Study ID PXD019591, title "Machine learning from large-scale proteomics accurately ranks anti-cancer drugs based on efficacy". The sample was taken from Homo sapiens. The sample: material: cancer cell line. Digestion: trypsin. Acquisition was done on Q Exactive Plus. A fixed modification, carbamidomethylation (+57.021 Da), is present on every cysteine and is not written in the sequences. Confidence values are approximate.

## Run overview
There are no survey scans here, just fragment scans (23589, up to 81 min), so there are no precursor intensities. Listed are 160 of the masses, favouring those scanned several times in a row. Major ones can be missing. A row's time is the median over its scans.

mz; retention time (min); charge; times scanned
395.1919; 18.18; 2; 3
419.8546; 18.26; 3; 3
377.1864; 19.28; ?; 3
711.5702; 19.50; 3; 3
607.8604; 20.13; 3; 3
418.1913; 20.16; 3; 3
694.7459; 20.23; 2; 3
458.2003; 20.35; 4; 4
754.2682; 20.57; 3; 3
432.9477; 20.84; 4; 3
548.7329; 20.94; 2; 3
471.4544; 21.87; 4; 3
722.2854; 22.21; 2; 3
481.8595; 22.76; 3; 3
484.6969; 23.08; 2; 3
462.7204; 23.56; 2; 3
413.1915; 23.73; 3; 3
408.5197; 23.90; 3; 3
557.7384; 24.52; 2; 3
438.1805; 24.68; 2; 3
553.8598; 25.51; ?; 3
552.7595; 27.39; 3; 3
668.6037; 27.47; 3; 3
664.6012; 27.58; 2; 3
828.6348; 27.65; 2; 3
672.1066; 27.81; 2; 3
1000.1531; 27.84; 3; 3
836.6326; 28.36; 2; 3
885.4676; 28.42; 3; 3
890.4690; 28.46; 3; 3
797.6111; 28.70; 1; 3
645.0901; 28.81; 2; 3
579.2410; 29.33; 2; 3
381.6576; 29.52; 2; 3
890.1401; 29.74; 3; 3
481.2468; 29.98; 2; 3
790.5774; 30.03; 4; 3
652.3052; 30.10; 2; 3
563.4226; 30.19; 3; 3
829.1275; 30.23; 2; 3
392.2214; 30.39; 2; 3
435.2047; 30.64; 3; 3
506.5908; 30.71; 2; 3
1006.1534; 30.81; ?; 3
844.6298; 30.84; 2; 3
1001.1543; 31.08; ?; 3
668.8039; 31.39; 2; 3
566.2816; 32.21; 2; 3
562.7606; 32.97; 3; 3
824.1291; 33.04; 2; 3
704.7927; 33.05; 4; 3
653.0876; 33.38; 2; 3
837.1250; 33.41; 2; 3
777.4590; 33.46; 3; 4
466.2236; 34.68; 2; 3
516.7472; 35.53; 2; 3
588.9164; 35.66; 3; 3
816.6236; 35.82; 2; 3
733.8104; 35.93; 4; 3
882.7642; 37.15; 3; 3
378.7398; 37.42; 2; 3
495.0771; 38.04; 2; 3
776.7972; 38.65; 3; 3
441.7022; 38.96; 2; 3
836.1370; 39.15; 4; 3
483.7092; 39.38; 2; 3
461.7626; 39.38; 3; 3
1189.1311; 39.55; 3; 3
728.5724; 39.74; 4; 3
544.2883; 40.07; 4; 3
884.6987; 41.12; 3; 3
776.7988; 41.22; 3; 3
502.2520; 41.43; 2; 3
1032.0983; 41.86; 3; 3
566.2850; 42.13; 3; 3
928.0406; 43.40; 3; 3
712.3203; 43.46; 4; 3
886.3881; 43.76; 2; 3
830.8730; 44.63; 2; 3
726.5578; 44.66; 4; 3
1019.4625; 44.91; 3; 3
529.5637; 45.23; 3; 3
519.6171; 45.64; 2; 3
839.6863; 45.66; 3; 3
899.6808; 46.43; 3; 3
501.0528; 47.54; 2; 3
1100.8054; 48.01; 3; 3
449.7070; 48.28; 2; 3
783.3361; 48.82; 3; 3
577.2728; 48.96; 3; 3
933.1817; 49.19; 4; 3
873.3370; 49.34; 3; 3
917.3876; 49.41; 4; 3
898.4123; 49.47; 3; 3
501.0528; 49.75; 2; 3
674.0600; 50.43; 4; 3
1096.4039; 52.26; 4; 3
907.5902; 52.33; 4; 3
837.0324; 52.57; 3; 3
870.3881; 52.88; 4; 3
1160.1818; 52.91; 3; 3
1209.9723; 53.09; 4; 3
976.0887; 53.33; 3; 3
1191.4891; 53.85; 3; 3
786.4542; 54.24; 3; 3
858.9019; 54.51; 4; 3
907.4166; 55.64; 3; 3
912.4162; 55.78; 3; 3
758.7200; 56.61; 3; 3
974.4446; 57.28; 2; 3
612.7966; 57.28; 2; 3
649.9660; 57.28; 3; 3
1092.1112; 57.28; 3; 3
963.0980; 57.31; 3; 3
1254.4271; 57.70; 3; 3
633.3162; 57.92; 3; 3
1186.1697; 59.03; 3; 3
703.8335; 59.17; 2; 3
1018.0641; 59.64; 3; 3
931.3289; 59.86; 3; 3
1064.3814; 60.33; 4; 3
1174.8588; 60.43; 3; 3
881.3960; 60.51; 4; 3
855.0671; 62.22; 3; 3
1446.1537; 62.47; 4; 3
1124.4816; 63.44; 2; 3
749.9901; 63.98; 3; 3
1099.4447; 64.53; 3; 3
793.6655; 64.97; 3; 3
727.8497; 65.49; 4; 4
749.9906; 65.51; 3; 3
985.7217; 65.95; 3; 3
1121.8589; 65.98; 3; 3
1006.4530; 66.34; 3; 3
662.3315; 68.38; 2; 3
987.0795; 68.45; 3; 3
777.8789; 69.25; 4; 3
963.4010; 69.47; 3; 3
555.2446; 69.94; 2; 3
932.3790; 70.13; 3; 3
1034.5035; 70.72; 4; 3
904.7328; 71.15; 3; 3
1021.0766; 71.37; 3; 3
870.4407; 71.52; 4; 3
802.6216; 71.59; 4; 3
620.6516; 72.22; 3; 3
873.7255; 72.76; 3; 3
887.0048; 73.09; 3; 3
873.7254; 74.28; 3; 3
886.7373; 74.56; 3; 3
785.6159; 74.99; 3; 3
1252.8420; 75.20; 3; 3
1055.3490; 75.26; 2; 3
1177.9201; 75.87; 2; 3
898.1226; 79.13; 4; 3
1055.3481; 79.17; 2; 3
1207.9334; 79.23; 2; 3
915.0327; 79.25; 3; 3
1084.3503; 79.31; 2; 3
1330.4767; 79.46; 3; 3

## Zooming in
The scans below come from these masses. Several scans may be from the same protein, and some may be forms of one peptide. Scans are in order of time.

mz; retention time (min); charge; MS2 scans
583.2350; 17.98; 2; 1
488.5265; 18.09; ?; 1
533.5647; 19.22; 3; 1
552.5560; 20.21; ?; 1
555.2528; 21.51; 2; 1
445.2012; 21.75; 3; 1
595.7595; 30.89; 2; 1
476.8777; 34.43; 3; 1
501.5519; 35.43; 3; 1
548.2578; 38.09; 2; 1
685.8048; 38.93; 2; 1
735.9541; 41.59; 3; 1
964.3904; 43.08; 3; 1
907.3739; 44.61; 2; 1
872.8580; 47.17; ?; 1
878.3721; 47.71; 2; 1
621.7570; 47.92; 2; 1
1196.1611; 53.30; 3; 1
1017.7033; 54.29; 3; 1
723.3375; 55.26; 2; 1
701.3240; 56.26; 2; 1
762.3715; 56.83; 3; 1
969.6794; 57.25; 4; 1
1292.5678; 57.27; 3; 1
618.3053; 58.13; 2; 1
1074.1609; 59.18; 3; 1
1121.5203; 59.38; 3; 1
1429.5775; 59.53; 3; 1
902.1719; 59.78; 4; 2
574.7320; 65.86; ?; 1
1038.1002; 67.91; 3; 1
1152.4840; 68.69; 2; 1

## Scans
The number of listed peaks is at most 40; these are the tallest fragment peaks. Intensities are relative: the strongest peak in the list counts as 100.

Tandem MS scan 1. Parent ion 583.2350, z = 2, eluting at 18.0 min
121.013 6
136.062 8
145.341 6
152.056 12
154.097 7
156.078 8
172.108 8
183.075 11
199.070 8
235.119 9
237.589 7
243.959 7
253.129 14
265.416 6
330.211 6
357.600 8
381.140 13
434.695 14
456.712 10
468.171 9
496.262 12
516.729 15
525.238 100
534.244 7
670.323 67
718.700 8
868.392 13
Peptide matches:
  QAS(ph)ESSSRPH	0.90
  QASESS(ph)SRPH	0.05
The site of the modification is ambiguous.
Fragment matches under the best match: y1+ = 156.078, a2+ = 172.108, b2-NH3+ = 183.075, y2-H2O+ = 235.119, y2+ = 253.129, y8-H3PO4++ = 434.695, b9-H3PO4++ = 456.712, y4+ = 496.262, parent-H3PO4++ = 534.244, y6+ = 670.323, y8-H3PO4+ = 868.392

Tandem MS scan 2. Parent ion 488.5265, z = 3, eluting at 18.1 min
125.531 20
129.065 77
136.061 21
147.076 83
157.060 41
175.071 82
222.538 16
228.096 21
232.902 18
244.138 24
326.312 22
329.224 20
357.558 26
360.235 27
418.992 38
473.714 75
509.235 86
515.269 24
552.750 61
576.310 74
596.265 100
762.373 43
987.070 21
Peptide matches:
  SSSSAS(ph)DGESEGKR	0.99
Fragment matches: a2+ = 147.076, b2-H2O+ = 157.060, b2+ = 175.071, y3+ = 360.235, y9-H3PO4++ = 473.714, y10-H3PO4++ = 509.235, y11-H3PO4++ = 552.750, y5+ = 576.310, y12-H3PO4++ = 596.265, y7+ = 762.373

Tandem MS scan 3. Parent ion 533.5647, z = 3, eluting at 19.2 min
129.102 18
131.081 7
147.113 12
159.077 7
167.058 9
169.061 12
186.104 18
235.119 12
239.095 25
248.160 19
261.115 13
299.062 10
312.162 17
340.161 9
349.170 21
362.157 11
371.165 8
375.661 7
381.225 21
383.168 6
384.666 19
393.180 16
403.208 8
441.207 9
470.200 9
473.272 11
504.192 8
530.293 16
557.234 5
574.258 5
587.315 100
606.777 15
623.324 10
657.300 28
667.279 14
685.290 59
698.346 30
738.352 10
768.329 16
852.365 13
Peptide matches:
  ASSHSSQTQGGGS(ph)VTK	0.95
Fragment matches: y1-H2O+ = 129.102, a2+ = 131.081, y1+ = 147.113, b2+ = 159.077, y2+ = 248.160, b4+ = 383.168, b8-H2O++ = 384.666, b5+ = 470.200, y5-H3PO4+ = 473.272, y6-H3PO4+ = 530.293, b6+ = 557.234, y7-H3PO4+ = 587.315, a7+ = 657.300, b7-H2O+ = 667.279, b7+ = 685.290, b8-H2O+ = 768.329

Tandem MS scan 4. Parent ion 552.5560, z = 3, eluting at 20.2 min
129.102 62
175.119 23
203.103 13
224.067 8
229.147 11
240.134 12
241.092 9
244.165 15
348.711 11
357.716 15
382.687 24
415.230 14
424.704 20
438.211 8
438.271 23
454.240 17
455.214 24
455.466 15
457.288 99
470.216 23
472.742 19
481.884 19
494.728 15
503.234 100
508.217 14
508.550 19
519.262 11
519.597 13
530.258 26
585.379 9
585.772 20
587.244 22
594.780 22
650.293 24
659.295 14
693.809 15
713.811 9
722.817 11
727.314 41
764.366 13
Peptide matches:
  NGS(ph)EEDDDEKPGKR	0.99
Fragment matches: y1+ = 175.119, y4++ = 229.147, b3-H3PO4+ = 241.092, y6-H2O++ = 348.711, y6++ = 357.716, y7++ = 415.230, y4+ = 457.288, y8++ = 472.742, y9++ = 530.258, y5+ = 585.379, y10-H2O++ = 585.772, y10++ = 594.780, y11-H2O++ = 650.293, y11++ = 659.295, y12-H3PO4++ = 693.809

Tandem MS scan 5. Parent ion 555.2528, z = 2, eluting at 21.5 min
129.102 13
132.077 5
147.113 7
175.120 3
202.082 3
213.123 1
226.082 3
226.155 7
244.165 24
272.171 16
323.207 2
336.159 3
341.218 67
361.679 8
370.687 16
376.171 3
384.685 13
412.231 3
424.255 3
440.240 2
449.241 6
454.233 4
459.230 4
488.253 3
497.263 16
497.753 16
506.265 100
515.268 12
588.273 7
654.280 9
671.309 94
Peptide matches:
  NSTRET(ph)PPK	0.99
Fragment matches: y1-H2O+ = 129.102, y1+ = 147.113, b2+ = 202.082, y2-H2O+ = 226.155, y2+ = 244.165, y3-H2O+ = 323.207, b6-H3PO4++ = 336.159, y3+ = 341.218, b7-H3PO4++ = 384.685, y4-H3PO4+ = 424.255, y8-H3PO4++ = 449.241, b4+ = 459.230, parent-H3PO4++ = 506.265, b5+ = 588.273, b6-H3PO4+ = 671.309

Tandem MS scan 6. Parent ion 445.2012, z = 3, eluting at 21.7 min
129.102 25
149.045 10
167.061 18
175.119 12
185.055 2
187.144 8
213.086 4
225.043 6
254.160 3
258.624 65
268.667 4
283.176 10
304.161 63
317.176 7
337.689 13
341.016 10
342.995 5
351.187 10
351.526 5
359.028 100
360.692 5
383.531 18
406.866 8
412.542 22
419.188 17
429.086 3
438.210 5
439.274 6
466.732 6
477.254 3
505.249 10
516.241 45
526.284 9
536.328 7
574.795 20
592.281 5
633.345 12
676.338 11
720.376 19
Peptide matches:
  DS(ph)PRPGKPDER	0.99
Fragment matches: y1+ = 175.119, b2-H3PO4+ = 185.055, internal PD = 213.086, internal PR = 254.160, y4++ = 258.624, internal PGK = 283.176, y2+ = 304.161, b7-H3PO4++ = 360.692, parent-H3PO4+++ = 412.542, y3+ = 419.188, b4-H3PO4+ = 438.210, internal RPGK = 439.274, b9-H3PO4++ = 466.732, y4+ = 516.241, y9++ = 526.284, internal PRPGK = 536.328, b6-H3PO4+ = 592.281, b7-H3PO4+ = 720.376

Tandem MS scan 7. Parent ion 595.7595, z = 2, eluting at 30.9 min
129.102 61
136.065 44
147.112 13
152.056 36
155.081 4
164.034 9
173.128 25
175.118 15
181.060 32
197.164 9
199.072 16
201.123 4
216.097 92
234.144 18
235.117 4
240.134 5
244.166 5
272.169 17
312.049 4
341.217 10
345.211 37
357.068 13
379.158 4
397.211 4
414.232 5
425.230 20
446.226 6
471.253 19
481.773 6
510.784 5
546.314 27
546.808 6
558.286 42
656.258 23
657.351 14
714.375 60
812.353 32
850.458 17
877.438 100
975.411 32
Peptide matches:
  SQYGVSGS(ph)PTK	0.98
Fragment matches: y1-H2O+ = 129.102, y1+ = 147.112, b2-NH3+ = 199.072, b2+ = 216.097, y3+ = 345.211, b3+ = 379.158, y4-H3PO4+ = 414.232, y5-H3PO4+ = 471.253, y6-H3PO4+ = 558.286, y6+ = 656.258, y7-H3PO4+ = 657.351, y8-H3PO4+ = 714.375, y8+ = 812.353, y9-H3PO4+ = 877.438, y9+ = 975.411

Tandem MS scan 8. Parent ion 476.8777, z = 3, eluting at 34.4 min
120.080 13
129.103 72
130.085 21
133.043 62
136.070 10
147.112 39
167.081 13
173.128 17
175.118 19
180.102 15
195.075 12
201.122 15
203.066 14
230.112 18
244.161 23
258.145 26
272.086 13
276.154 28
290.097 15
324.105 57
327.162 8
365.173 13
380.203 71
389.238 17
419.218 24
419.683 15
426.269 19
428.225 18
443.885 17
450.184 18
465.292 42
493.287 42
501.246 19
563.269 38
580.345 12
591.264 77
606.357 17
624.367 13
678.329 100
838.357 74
Peptide matches:
  RS(ph)PGLCSDSLEK	0.99
Fragment matches: y1-H2O+ = 129.103, y1-NH3+ = 130.085, imm(C(cam)) = 133.043, y1+ = 147.112, internal SL-CO = 173.128, internal SL = 201.122, internal SD = 203.066, y2-H2O+ = 258.145, internal SDS-H2O = 272.086, y2+ = 276.154, internal SDS = 290.097, b2+ = 324.105, b6-H3PO4++ = 327.162, b4-H3PO4+ = 380.203, y3+ = 389.238, y7++ = 419.683, b5-H3PO4+ = 493.287, a5+ = 563.269, b5+ = 591.264, y6+ = 678.329, y7+ = 838.357

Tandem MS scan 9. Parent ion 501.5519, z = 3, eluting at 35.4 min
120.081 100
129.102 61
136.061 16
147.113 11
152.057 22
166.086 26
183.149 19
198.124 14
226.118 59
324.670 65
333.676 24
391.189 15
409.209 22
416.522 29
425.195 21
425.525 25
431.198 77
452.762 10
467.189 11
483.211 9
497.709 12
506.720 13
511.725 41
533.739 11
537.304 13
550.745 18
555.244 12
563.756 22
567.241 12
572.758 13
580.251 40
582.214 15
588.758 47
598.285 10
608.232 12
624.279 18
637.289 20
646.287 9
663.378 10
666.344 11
Peptide matches:
  LPQTS(ph)DDEKKDF	0.85
  LPQT(ph)SDDEKKDF	0.10
The site of the modification is ambiguous.
Fragment matches under the best match: imm(F) = 120.081, y1+ = 166.086, a2+ = 183.149, y5-H2O++ = 324.670, y5++ = 333.676, y6++ = 391.189, y3+ = 409.209, y8-H3PO4++ = 483.211, y9-H3PO4++ = 533.739, y4+ = 537.304, y11-H3PO4++ = 646.287, y5+ = 666.344

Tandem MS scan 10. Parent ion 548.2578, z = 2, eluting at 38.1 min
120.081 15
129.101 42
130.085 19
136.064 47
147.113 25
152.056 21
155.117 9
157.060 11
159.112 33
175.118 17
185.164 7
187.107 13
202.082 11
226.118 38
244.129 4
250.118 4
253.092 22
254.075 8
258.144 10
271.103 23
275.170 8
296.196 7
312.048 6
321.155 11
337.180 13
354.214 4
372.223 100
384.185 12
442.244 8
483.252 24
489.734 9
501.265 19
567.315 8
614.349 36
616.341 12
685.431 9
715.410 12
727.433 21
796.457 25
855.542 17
Peptide matches:
  NSS(ph)LLEPQK	0.95
Fragment matches: y1-H2O+ = 129.101, y1-NH3+ = 130.085, y1+ = 147.113, b2+ = 202.082, internal PQ = 226.118, y2-NH3+ = 258.144, b3-H3PO4+ = 271.103, y2+ = 275.170, y3-H2O+ = 354.214, y3+ = 372.223, b4-H3PO4+ = 384.185, y8-H3PO4++ = 442.244, y4-H2O+ = 483.252, y4+ = 501.265, y5+ = 614.349, y6+ = 727.433, y7-H3PO4+ = 796.457

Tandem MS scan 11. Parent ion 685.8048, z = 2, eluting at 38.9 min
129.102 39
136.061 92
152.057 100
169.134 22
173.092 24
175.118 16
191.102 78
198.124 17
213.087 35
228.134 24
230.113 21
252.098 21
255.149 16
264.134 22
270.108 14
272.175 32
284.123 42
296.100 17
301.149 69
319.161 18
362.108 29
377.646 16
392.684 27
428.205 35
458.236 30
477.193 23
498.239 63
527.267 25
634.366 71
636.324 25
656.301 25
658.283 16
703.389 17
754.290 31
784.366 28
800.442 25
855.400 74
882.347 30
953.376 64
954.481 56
Peptide matches:
  KS(ph)PTMEQAVQTA	0.98
Fragment matches: y2-H2O+ = 173.092, y2+ = 191.102, b2-H3PO4+ = 198.124, internal VQ = 228.134, internal QT = 230.113, b2+ = 296.100, y3-H2O+ = 301.149, y3+ = 319.161, b6++ = 377.646, b7-H3PO4++ = 392.684, b8-H3PO4++ = 428.205, b8++ = 477.193, b5-H3PO4+ = 527.267, b6-H3PO4+ = 656.301, internal PTMEQA = 658.283, b6+ = 754.290, b7-H3PO4+ = 784.366, b8-H3PO4+ = 855.400, b7+ = 882.347, b8+ = 953.376

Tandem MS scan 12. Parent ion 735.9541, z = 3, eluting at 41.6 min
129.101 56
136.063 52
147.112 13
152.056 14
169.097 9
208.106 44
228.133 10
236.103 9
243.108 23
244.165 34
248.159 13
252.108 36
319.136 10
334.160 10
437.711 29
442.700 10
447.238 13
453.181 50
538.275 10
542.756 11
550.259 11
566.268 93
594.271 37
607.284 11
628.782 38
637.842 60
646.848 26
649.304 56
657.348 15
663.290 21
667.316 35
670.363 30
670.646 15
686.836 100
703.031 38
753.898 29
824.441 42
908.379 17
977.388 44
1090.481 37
Peptide matches:
  HNSNITSS(ph)PLS(ph)GDENNMTK	0.75
  HNSNITS(ph)SPLS(ph)GDENNMTK	0.25
The site of the modification is ambiguous.
Fragment matches under the best match: y1-H2O+ = 129.101, y1+ = 147.112, y2+ = 248.159, b2+ = 252.108, b6++ = 334.160, b4+ = 453.181, a5+ = 538.275, b5+ = 566.268, y11-H3PO4++ = 594.271, y5+ = 607.284, b6-H2O+ = 649.304, b6+ = 667.316, y8+ = 908.379, y9-H3PO4+ = 977.388, y10-H3PO4+ = 1090.481

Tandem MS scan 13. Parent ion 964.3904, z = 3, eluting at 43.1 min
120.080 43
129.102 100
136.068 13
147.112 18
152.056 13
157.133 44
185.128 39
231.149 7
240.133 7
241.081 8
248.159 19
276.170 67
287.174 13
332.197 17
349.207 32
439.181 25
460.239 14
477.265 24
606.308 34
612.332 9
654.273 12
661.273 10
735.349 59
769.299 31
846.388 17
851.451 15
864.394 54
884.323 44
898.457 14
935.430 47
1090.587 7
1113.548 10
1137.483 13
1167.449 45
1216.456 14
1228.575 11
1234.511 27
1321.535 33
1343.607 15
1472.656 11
Peptide matches:
  ALFKPPEDSQDDES(ph)DSDAEEEQTTK	0.80
  ALFKPPEDSQDDESDS(ph)DAEEEQTTK	0.20
The site of the modification is ambiguous.
Fragment matches under the best match: imm(F) = 120.080, y1-H2O+ = 129.102, y1+ = 147.112, a2+ = 157.133, b2+ = 185.128, y2+ = 248.159, internal FK = 276.170, b3+ = 332.197, y3+ = 349.207, internal PPED = 439.181, y4-NH3+ = 460.239, y4+ = 477.265, y5+ = 606.308, internal PPEDSQ = 654.273, y12-H3PO4++ = 661.273, y6+ = 735.349, y7-H2O+ = 846.388, y7+ = 864.394, b8+ = 898.457, y8+ = 935.430, b10+ = 1113.548, y10+ = 1137.483, y21-H3PO4++ = 1167.449, b11+ = 1228.575, y11-H2O+ = 1234.511, y12-H3PO4+ = 1321.535, b12+ = 1343.607, b13+ = 1472.656

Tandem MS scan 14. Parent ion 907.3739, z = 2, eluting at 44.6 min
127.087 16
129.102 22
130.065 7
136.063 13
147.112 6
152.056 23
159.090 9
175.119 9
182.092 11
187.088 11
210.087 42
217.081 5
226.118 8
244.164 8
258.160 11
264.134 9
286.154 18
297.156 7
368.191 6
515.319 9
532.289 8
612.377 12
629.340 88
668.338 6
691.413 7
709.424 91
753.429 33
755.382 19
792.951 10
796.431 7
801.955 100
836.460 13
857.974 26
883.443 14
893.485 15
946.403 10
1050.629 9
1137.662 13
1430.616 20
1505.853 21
Peptide matches:
  VWSESEDGAGS(ph)PPPYR	0.80
Fragment matches: imm(W) = 159.090, y1+ = 175.119, a2+ = 258.160, b2+ = 286.154, y4+ = 532.289, y5+ = 629.340, y7-H3PO4+ = 755.382, y9-H3PO4+ = 883.443, y14-H3PO4+ = 1430.616

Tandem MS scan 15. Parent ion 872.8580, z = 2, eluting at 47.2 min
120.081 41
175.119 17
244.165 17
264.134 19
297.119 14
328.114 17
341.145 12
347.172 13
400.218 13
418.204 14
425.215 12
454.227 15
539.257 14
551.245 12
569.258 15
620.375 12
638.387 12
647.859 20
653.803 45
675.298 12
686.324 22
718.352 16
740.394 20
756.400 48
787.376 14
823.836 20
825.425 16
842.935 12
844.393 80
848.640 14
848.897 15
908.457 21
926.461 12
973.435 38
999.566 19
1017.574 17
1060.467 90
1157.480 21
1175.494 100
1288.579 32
Peptide matches:
  TS(ph)STLDSEGTFNSYR	0.40
  T(ph)SSTLDSEGTFNSYR	0.25
  TSS(ph)TLDSEGTFNSYR	0.20
  TSST(ph)LDSEGTFNSYR	0.15
The site of the modification is ambiguous.
Fragment matches under the best match: imm(F) = 120.081, y1+ = 175.119, y3+ = 425.215, y4+ = 539.257, y5+ = 686.324, y6+ = 787.376, y7+ = 844.393, y8+ = 973.435, y9+ = 1060.467, y10-H2O+ = 1157.480, y10+ = 1175.494, y11+ = 1288.579

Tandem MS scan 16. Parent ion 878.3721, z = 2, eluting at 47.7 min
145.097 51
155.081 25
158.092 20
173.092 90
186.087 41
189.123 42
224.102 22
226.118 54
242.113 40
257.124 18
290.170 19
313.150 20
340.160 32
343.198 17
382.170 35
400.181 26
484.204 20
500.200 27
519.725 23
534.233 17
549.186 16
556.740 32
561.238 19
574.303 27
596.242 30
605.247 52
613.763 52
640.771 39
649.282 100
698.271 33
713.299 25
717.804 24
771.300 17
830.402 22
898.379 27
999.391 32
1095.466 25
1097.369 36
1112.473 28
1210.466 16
Peptide matches:
  ASTAS(ph)PCNNNINAATAV	0.60
  AS(ph)TASPCNNNINAATAV	0.15
  AST(ph)ASPCNNNINAATAV	0.10
The site of the modification is ambiguous.
Fragment matches under the best match: y2+ = 189.123, b3-H2O+ = 242.113, internal NAA = 257.124, y3+ = 290.170, b4-H2O+ = 313.150, y4-H2O+ = 343.198, b5-H3PO4+ = 400.181, internal PCNNNI = 713.299, b8-H3PO4+ = 771.300, b10-H3PO4+ = 999.391, b10+ = 1097.369, b11-H3PO4+ = 1112.473, b11+ = 1210.466

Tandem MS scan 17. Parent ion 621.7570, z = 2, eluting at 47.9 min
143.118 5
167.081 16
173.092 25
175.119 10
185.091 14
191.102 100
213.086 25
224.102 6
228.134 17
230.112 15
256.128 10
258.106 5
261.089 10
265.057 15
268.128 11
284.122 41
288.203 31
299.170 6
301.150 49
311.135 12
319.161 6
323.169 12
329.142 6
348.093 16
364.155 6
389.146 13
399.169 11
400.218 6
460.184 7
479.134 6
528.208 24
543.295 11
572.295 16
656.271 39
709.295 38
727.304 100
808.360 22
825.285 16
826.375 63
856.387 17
Relative to scan 11, the neutral mass is about 128.10 Da lighter. Shared peaks include that scan's y2+ and y3+. Shifted by that mass: that scan's b8+ to 825.285 (b7+ here).
Peptide matches:
  S(ph)PTMEQAVQTA	0.98
Fragment matches: b2-H3PO4+ = 167.081, y2-H2O+ = 173.092, y2+ = 191.102, internal VQ = 228.134, internal QT = 230.112, internal EQ = 258.106, internal ME = 261.089, b2+ = 265.057, b3-H3PO4+ = 268.128, internal QAV = 299.170, y3-H2O+ = 301.150, y3+ = 319.161, b3-H2O+ = 348.093, internal MEQ = 389.146, b4-H3PO4+ = 399.169, y4-H2O+ = 400.218, internal MEQA = 460.184, b4-H2O+ = 479.134, b5-H3PO4+ = 528.208, b6-H3PO4+ = 656.271, b7-H3PO4+ = 727.304, b7+ = 825.285, b8-H3PO4+ = 826.375

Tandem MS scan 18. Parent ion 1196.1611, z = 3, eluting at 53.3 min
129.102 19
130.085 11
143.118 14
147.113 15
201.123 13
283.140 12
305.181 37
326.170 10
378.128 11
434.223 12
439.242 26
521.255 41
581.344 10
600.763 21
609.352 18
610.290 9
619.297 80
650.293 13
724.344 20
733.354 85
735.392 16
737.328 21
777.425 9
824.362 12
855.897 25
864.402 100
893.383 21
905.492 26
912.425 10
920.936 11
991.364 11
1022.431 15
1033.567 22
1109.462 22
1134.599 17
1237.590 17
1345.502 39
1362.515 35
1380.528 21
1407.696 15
Peptide matches:
  VAPGQRPAQGATGTDLDFDLS(ph)SDSES(ph)SSESEGTK	0.45
  VAPGQRPAQGATGTDLDFDLSS(ph)DSES(ph)SSESEGTK	0.30
The site of the modification is ambiguous.
Fragment matches under the best match: y1-H2O+ = 129.102, y1-NH3+ = 130.085, a2+ = 143.118, y1+ = 147.113, internal PGQ = 283.140, y3+ = 305.181, internal DFD = 378.128, y4+ = 434.223, internal PGQR = 439.242, y5+ = 521.255, b6+ = 609.352, y6+ = 650.293, y7+ = 737.328, y8+ = 824.362, y9-H3PO4+ = 893.383, b9+ = 905.492, y9+ = 991.364, y10-H3PO4+ = 1022.431, y11-H3PO4+ = 1109.462, b12+ = 1134.599, b15+ = 1407.696

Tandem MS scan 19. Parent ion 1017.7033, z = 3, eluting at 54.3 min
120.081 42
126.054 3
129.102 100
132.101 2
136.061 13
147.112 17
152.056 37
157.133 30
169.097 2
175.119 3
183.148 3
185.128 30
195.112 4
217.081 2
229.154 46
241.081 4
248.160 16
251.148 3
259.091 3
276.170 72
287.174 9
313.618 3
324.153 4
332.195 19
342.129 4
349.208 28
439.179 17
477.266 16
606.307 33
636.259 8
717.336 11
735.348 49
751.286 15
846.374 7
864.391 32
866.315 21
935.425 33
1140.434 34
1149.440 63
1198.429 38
Peptide matches:
  ALFKPPEDS(ph)QDDES(ph)DS(ph)DAEEEQTTK	0.60
Fragment matches: imm(F) = 120.081, y1-H2O+ = 129.102, y1+ = 147.112, a2+ = 157.133, b2+ = 185.128, internal PP = 195.112, internal EE-H2O = 241.081, y2+ = 248.160, internal EE = 259.091, internal FK = 276.170, internal PPE = 324.153, b3+ = 332.195, internal PED = 342.129, y3+ = 349.208, internal PPED = 439.179, y4+ = 477.266, y5+ = 606.307, y6-H2O+ = 717.336, y6+ = 735.348, y7-H2O+ = 846.374, y7+ = 864.391, y8+ = 935.425

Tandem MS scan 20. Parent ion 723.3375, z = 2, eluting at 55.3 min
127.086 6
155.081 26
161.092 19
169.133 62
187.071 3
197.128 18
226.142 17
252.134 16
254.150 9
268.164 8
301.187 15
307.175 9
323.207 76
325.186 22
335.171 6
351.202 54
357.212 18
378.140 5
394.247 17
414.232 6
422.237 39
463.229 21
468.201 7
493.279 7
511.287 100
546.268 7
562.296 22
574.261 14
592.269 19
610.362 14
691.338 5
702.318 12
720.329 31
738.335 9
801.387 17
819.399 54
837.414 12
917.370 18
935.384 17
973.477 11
Peptide matches:
  EGASS(ph)PVQVPGPVAA	0.75
  EGAS(ph)SPVQVPGPVAA	0.15
The site of the modification is ambiguous.
Fragment matches under the best match: y2+ = 161.092, b2+ = 187.071, internal PGP = 252.134, internal VPG = 254.150, internal PVA = 268.164, internal PVQ = 325.186, internal VPGP = 351.202, y4+ = 357.212, y5+ = 414.232, internal PGPVA = 422.237, y6+ = 511.287, b8-H3PO4+ = 738.335, b9-H3PO4+ = 837.414, b9-H2O+ = 917.370, b9+ = 935.384

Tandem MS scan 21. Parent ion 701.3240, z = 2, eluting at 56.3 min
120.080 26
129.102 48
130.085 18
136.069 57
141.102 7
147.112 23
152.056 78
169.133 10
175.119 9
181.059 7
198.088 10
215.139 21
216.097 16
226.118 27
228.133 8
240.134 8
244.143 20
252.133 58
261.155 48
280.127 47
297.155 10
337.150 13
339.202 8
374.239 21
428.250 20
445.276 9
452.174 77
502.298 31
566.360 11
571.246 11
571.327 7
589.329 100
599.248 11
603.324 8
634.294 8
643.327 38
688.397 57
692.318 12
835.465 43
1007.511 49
Peptide matches:
  QS(ph)VGDFVSGALNK	0.99
Fragment matches: imm(F) = 120.080, y1-H2O+ = 129.102, y1-NH3+ = 130.085, y1+ = 147.112, b2-H3PO4+ = 198.088, internal SGA = 216.097, internal LN = 228.133, y2+ = 261.155, b3-H3PO4+ = 297.155, y3+ = 374.239, y4-NH3+ = 428.250, y4+ = 445.276, y5+ = 502.298, y6+ = 589.329, y7+ = 688.397, parent-H2O++ = 692.318, y8+ = 835.465, y10+ = 1007.511

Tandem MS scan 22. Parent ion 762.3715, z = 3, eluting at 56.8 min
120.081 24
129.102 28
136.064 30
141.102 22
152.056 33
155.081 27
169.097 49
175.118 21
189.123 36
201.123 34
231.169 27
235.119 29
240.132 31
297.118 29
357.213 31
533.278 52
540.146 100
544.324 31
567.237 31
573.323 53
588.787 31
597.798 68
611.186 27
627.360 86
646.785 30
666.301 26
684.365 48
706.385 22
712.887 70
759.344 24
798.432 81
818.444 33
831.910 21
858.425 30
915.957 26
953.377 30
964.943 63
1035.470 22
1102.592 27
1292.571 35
Peptide matches:
  KS(ph)PTMEQAVQTASAHLPAPAAV	0.50
  KSPT(ph)MEQAVQTASAHLPAPAAV	0.05
The site of the modification is ambiguous.
Fragment matches under the best match: y2+ = 189.123, y4+ = 357.213, b16-H3PO4++ = 831.910, b18-H3PO4++ = 915.957, b8+ = 953.377, b18++ = 964.943

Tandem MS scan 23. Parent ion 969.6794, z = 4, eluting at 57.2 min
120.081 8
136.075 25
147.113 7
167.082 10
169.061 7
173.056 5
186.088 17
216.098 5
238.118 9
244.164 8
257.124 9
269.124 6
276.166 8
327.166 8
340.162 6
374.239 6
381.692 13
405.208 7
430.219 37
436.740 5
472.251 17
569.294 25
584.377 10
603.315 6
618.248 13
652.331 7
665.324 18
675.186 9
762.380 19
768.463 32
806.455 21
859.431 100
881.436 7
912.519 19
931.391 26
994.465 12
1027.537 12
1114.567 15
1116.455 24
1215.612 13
Peptide matches:
  GQPGNAYDGAGQPSAAYLSMSQGAVANANST(ph)PPPYERT	0.20
  GQPGNAYDGAGQPSAAYLSMSQGAVANANS(ph)TPPPYERT	0.15
  GQPGNAYDGAGQPS(ph)AAYLSMSQGAVANANSTPPPYERT	0.05
  GQPGNAYDGAGQPSAAYLS(ph)MSQGAVANANSTPPPYERT	0.05
The site of the modification is ambiguous.
Fragment matches under the best match: imm(Y) = 136.075, b2-NH3+ = 169.061, internal DG = 173.056, b2+ = 186.088, internal SQ = 216.098, internal AGQ = 257.124, internal PGN = 269.124, y2+ = 276.166, internal PSAA = 327.166, b4+ = 340.162, y6++ = 381.692, y3+ = 405.208, y7++ = 430.219, internal PSAAYL = 603.315, internal PGNAYD = 618.248, y5+ = 665.324, y6+ = 762.380, y7+ = 859.431, b10+ = 931.391

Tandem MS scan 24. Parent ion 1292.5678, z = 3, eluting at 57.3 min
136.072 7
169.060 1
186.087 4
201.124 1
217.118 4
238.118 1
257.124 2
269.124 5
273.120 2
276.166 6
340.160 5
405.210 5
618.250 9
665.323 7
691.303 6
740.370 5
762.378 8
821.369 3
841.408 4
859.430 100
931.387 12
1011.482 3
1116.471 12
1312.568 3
Peptide matches:
  GQPGNAYDGAGQPSAAYLSMSQGAVANANST(ph)PPPYERT	0.50
  GQPGNAYDGAGQPSAAYLSMSQGAVANANS(ph)TPPPYERT	0.30
The site of the modification is ambiguous.
Fragment matches under the best match: b2-NH3+ = 169.060, b2+ = 186.087, internal LS = 201.124, internal AGQ = 257.124, internal PGN = 269.124, internal SQG = 273.120, y2+ = 276.166, b4+ = 340.160, y3+ = 405.210, internal PGNAYD = 618.250, y5+ = 665.323, internal PPPYER = 740.370, y6+ = 762.378, y7+ = 859.430, b10+ = 931.387, b12+ = 1116.471, y11+ = 1312.568

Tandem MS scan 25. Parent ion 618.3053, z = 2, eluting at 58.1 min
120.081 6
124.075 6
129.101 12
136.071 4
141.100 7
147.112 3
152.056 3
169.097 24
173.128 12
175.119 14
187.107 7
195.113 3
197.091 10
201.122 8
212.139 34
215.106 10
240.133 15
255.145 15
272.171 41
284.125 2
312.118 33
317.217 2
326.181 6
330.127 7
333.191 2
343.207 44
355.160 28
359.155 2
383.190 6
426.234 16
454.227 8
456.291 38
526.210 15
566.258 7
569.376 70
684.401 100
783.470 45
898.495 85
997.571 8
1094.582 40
Peptide matches:
  AS(ph)VDVDLLAPR	0.99
Fragment matches: internal AP = 169.097, y1+ = 175.119, b3-H3PO4+ = 240.133, y2-NH3+ = 255.145, y2+ = 272.171, y3-NH3+ = 326.181, internal DVD = 330.127, y3+ = 343.207, b4-H3PO4+ = 355.160, b5-H3PO4+ = 454.227, y4+ = 456.291, y5+ = 569.376, y6+ = 684.401, y7+ = 783.470, y8+ = 898.495, y9+ = 997.571

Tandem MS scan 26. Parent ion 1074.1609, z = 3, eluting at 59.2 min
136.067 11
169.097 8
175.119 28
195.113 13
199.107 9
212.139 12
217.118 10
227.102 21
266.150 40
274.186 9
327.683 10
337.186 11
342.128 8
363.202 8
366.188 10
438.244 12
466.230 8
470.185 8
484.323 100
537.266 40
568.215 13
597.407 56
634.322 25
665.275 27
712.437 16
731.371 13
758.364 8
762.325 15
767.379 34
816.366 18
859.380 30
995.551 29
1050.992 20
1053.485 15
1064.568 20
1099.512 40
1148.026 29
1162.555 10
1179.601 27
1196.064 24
Peptide matches:
  AAEPPAPPPPPPPEEDPEQDS(ph)GPEDLPLVR	0.99
Fragment matches: internal PA = 169.097, y1+ = 175.119, internal PP = 195.113, internal EP-CO = 199.107, internal EP = 227.102, internal PPA = 266.150, y2+ = 274.186, internal EDP = 342.128, internal PPAP = 363.202, b5+ = 466.230, internal DPEQ = 470.185, y4+ = 484.323, b6+ = 537.266, y5+ = 597.407, b7+ = 634.322, internal PPPEED = 665.275, y6+ = 712.437, b8+ = 731.371, y14-H3PO4++ = 767.379, y14++ = 816.366, y9+ = 995.551, y19-H3PO4++ = 1050.992, y10-H3PO4+ = 1064.568, y20-H3PO4++ = 1099.512, y21-H3PO4++ = 1148.026, y10+ = 1162.555, y11-H3PO4+ = 1179.601

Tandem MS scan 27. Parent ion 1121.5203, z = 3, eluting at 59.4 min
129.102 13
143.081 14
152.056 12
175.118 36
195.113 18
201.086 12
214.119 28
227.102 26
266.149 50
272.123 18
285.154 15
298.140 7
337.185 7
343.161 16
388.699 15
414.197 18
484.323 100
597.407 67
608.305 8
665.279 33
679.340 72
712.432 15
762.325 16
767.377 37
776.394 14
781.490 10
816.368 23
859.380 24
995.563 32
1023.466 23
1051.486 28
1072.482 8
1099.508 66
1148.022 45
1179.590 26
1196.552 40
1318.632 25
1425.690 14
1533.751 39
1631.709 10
Compared with scan 26, the neutral mass is about 142.08 Da heavier. Shared peaks include that scan's y1+, y4+, y5+, y6+ and y14++. Moved by the same mass: that scan's b5+ to 608.305 (b7+ here), b6+ to 679.340 (b8+ here), b7+ to 776.394 (b9+ here).
Peptide matches:
  AAAAEPPAPPPPPPPEEDPEQDS(ph)GPEDLPLVR	0.99
Fragment matches: b2+ = 143.081, y1+ = 175.118, internal PP = 195.113, internal AE = 201.086, b3+ = 214.119, internal EP = 227.102, internal PPA = 266.149, internal AAE = 272.123, b4+ = 285.154, internal AEP = 298.140, internal AAAE = 343.161, b5+ = 414.197, y4+ = 484.323, y5+ = 597.407, b7+ = 608.305, internal PPPEED = 665.279, b8+ = 679.340, y6+ = 712.432, y14-H3PO4++ = 767.377, b9+ = 776.394, y14++ = 816.368, y20-H3PO4++ = 1099.508, y11-H3PO4+ = 1179.590, y14-H3PO4+ = 1533.751

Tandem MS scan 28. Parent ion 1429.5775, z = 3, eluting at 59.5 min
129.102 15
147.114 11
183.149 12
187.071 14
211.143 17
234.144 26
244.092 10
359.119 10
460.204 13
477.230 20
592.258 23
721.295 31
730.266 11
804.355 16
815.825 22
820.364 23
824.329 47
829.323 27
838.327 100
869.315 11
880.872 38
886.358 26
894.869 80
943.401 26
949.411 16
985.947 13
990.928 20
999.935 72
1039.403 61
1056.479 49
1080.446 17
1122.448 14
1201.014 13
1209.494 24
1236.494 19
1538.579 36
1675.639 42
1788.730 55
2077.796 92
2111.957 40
Peptide matches:
  (ac)-AGEGDQQDAAHNMGNHLPLLPAES(ph)EEEDEMEVEDQDSK	0.90
Fragment matches: y1-H2O+ = 129.102, y1+ = 147.114, internal LP-CO = 183.149, internal GE = 187.071, internal LP = 211.143, y2+ = 234.144, internal DQ = 244.092, internal DQD = 359.119, y4-NH3+ = 460.204, y4+ = 477.230, y5+ = 592.258, y6+ = 721.295, y7+ = 820.364, b16-H2O++ = 829.323, b16++ = 838.327, b17-NH3++ = 886.358, b17++ = 894.869, b18++ = 943.401, y8+ = 949.411, b19-H2O++ = 990.928, b19++ = 999.935, y18-H3PO4++ = 1039.403, b20++ = 1056.479, y9+ = 1080.446, b11+ = 1122.448, y21-H3PO4++ = 1201.014, y10+ = 1209.494, b12+ = 1236.494, b15+ = 1538.579, b16+ = 1675.639, b17+ = 1788.730, y18-H3PO4+ = 2077.796, b20+ = 2111.957

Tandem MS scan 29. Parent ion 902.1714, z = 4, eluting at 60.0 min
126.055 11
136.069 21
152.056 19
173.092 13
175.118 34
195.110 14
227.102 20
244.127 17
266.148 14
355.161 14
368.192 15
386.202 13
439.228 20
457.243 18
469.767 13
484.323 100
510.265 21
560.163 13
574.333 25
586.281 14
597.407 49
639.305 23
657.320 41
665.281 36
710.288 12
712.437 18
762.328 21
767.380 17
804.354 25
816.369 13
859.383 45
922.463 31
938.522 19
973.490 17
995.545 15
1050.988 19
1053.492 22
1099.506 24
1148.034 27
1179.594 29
Compared with scan 27, the neutral mass is about 243.12 Da heavier. Shared peaks include scan 27's y1+, y4+, y5+, y6+ and y14++. Moved by the same mass: that scan's b2+ to 386.202 (b5+ here), b3+ to 457.243 (b6+ here), b5+ to 657.320 (b8+ here), b8+ to 922.463 (b11+ here).
Peptide matches:
  TAAAAAAEPPAPPPPPPPEEDPEQDS(ph)GPEDLPLVR	0.99
Fragment matches: b2+ = 173.092, y1+ = 175.118, internal EP = 227.102, b3+ = 244.127, internal PPA = 266.148, internal PEQ = 355.161, b5-H2O+ = 368.192, b5+ = 386.202, b6-H2O+ = 439.228, b6+ = 457.243, y8++ = 469.767, y4+ = 484.323, b7-H2O+ = 510.265, y5+ = 597.407, b8+ = 657.320, internal PPPEED = 665.281, y6+ = 712.437, y14-H3PO4++ = 767.380, y14++ = 816.369, b11+ = 922.463, y8+ = 938.522, y9+ = 995.545, y19-H3PO4++ = 1050.988, y20-H3PO4++ = 1099.506, y21-H3PO4++ = 1148.034, y11-H3PO4+ = 1179.594

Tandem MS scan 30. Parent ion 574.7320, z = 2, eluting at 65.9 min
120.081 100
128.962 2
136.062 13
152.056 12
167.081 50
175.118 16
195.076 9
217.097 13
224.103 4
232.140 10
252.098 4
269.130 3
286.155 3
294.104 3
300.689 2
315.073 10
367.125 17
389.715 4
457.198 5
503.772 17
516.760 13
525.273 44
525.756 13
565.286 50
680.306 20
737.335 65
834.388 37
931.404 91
Peptide matches:
  FS(ph)PGDFWGR	0.99
Fragment matches: imm(F) = 120.081, y1+ = 175.118, b2-H3PO4+ = 217.097, y2+ = 232.140, b2+ = 315.073, y4+ = 565.286, y5+ = 680.306, y6+ = 737.335, y7+ = 834.388

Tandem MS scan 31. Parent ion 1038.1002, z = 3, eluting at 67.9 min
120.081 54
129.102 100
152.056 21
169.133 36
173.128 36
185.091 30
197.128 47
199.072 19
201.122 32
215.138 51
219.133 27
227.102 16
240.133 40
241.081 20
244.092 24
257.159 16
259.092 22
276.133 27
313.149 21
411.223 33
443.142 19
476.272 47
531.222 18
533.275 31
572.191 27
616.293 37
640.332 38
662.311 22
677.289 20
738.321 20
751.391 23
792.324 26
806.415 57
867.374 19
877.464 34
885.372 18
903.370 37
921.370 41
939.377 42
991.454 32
Peptide matches:
  TTQSMQDFPVVDS(ph)EEEAEEEFQKELS	0.60
Fragment matches: imm(F) = 120.081, b2-H2O+ = 185.091, y2-H2O+ = 201.122, y2+ = 219.133, b3-H2O+ = 313.149, internal PVVD = 411.223, y4+ = 476.272, b5-H2O+ = 531.222, b6+ = 677.289, y6+ = 751.391, b7+ = 792.324, b8-H2O+ = 921.370, b8+ = 939.377, y8-H2O+ = 991.454

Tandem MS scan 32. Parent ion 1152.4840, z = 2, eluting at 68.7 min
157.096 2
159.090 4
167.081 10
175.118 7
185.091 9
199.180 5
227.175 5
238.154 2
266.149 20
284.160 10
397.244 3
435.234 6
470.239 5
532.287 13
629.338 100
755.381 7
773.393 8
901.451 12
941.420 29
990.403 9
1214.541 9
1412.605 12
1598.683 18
Peptide matches:
  LLPS(ph)VWSES(ph)EDGAGSPPPYR	0.50
  LLPSVWS(ph)ES(ph)EDGAGSPPPYR	0.35
  LLPS(ph)VWS(ph)ESEDGAGSPPPYR	0.05
The site of the modification is ambiguous.
Fragment matches under the best match: internal SP-CO = 157.096, imm(W) = 159.090, internal SP-H2O = 167.081, y1+ = 175.118, internal SP = 185.091, a2+ = 199.180, b2+ = 227.175, y3+ = 435.234, y4+ = 532.287, y5+ = 629.338, y7-H2O+ = 755.381, y7+ = 773.393, y9+ = 901.451, y18-H3PO4++ = 990.403, y12-H3PO4+ = 1214.541

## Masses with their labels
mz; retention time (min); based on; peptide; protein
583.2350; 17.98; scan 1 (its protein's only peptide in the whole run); QAS(ph)ESSSRPH (site uncertain); UCK2 (rests on one peptide)
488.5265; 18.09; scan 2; SSSSAS(ph)DGESEGKR; CTDP1
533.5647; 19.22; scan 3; ASSHSSQTQGGGS(ph)VTK; LMNA
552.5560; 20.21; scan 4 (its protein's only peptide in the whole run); NGS(ph)EEDDDEKPGKR; UBN2 (rests on one peptide)
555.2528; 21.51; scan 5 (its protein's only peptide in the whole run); NSTRET(ph)PPK; HP1BP3 (rests on one peptide)
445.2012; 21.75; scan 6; DS(ph)PRPGKPDER; CTDP1
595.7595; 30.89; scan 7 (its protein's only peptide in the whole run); SQYGVSGS(ph)PTK; MIOS (rests on one peptide)
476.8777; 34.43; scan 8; RS(ph)PGLCSDSLEK; ZNF318
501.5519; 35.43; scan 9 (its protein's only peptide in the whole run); LPQTS(ph)DDEKKDF (site uncertain); SLIRP (rests on one peptide)
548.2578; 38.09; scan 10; NSS(ph)LLEPQK; MIS18BP1
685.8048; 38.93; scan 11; KS(ph)PTMEQAVQTA; LSM14A
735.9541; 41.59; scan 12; HNSNITSS(ph)PLS(ph)GDENNMTK (site uncertain); ARHGAP11A
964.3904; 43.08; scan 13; ALFKPPEDSQDDES(ph)DSDAEEEQTTK (site uncertain); THOC5
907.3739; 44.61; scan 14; VWSESEDGAGS(ph)PPPYR (uncertain); MBD1, if the peptide is right
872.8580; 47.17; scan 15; TS(ph)STLDSEGTFNSYR (site uncertain); TBC1D5
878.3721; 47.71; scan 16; ASTAS(ph)PCNNNINAATAV (site uncertain); LARP4
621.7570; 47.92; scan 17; S(ph)PTMEQAVQTA; LSM14A
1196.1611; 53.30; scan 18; VAPGQRPAQGATGTDLDFDLS(ph)SDSES(ph)SSESEGTK (only a guess); CTDP1, if the peptide is right
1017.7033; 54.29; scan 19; ALFKPPEDS(ph)QDDES(ph)DS(ph)DAEEEQTTK (uncertain); THOC5, if the peptide is right
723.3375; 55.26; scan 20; EGASS(ph)PVQVPGPVAA (site uncertain); MBD1
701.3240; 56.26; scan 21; QS(ph)VGDFVSGALNK; ARHGAP11A
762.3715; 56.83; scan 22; KS(ph)PTMEQAVQTASAHLPAPAAV (uncertain); LSM14A, if the peptide is right
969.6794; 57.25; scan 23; GQPGNAYDGAGQPSAAYLSMSQGAVANANST(ph)PPPYERT (only a guess); RBM14, if the peptide is right
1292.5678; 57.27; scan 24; GQPGNAYDGAGQPSAAYLSMSQGAVANANST(ph)PPPYERT (only a guess); RBM14, if the peptide is right
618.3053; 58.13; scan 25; AS(ph)VDVDLLAPR; PLPPR3
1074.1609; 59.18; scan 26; AAEPPAPPPPPPPEEDPEQDS(ph)GPEDLPLVR; RB1
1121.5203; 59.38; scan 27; AAAAEPPAPPPPPPPEEDPEQDS(ph)GPEDLPLVR; RB1
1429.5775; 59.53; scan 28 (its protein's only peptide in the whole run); (ac)-AGEGDQQDAAHNMGNHLPLLPAES(ph)EEEDEMEVEDQDSK; CRBN (rests on one peptide)
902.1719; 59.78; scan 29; TAAAAAAEPPAPPPPPPPEEDPEQDS(ph)GPEDLPLVR; RB1
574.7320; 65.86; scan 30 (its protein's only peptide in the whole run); FS(ph)PGDFWGR; RPS6KB1 (rests on one peptide)
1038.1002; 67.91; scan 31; TTQSMQDFPVVDS(ph)EEEAEEEFQKELS (uncertain); TFIP11, if the peptide is right
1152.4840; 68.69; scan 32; LLPS(ph)VWSES(ph)EDGAGSPPPYR (site uncertain); MBD1

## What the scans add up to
- Scans 2 and 6: 2 peptides of RNA polymerase II subunit A C-terminal domain phosphatase (CTDP1, Q9Y5B0). These scans cover residues 394-404 and 469-482 of its 961 residues. Scan 18 may belong here too.
- Scans 11 and 17: 2 peptides of Protein LSM14 homolog A (LSM14A, Q8ND56). These scans cover residues 191-202 of its 463 residues. Scan 22 may belong here too.
- Scans 12 and 21: 2 peptides of Rho GTPase-activating protein 11A (ARHGAP11A, Q6P4F7). These scans cover residues 284-296 and 575-593 of its 1023 residues.
- Scans 20 and 32: 2 peptides of Methyl-CpG-binding domain protein 1 (MBD1, Q9UIS9). These scans cover residues 385-404 and 461-475 of its 605 residues. Scan 14 may belong here too.
- Scans 26, 27 and 29: 3 peptides of Retinoblastoma-associated protein (RB1, P06400). These scans cover residues 12-46 of its 928 residues.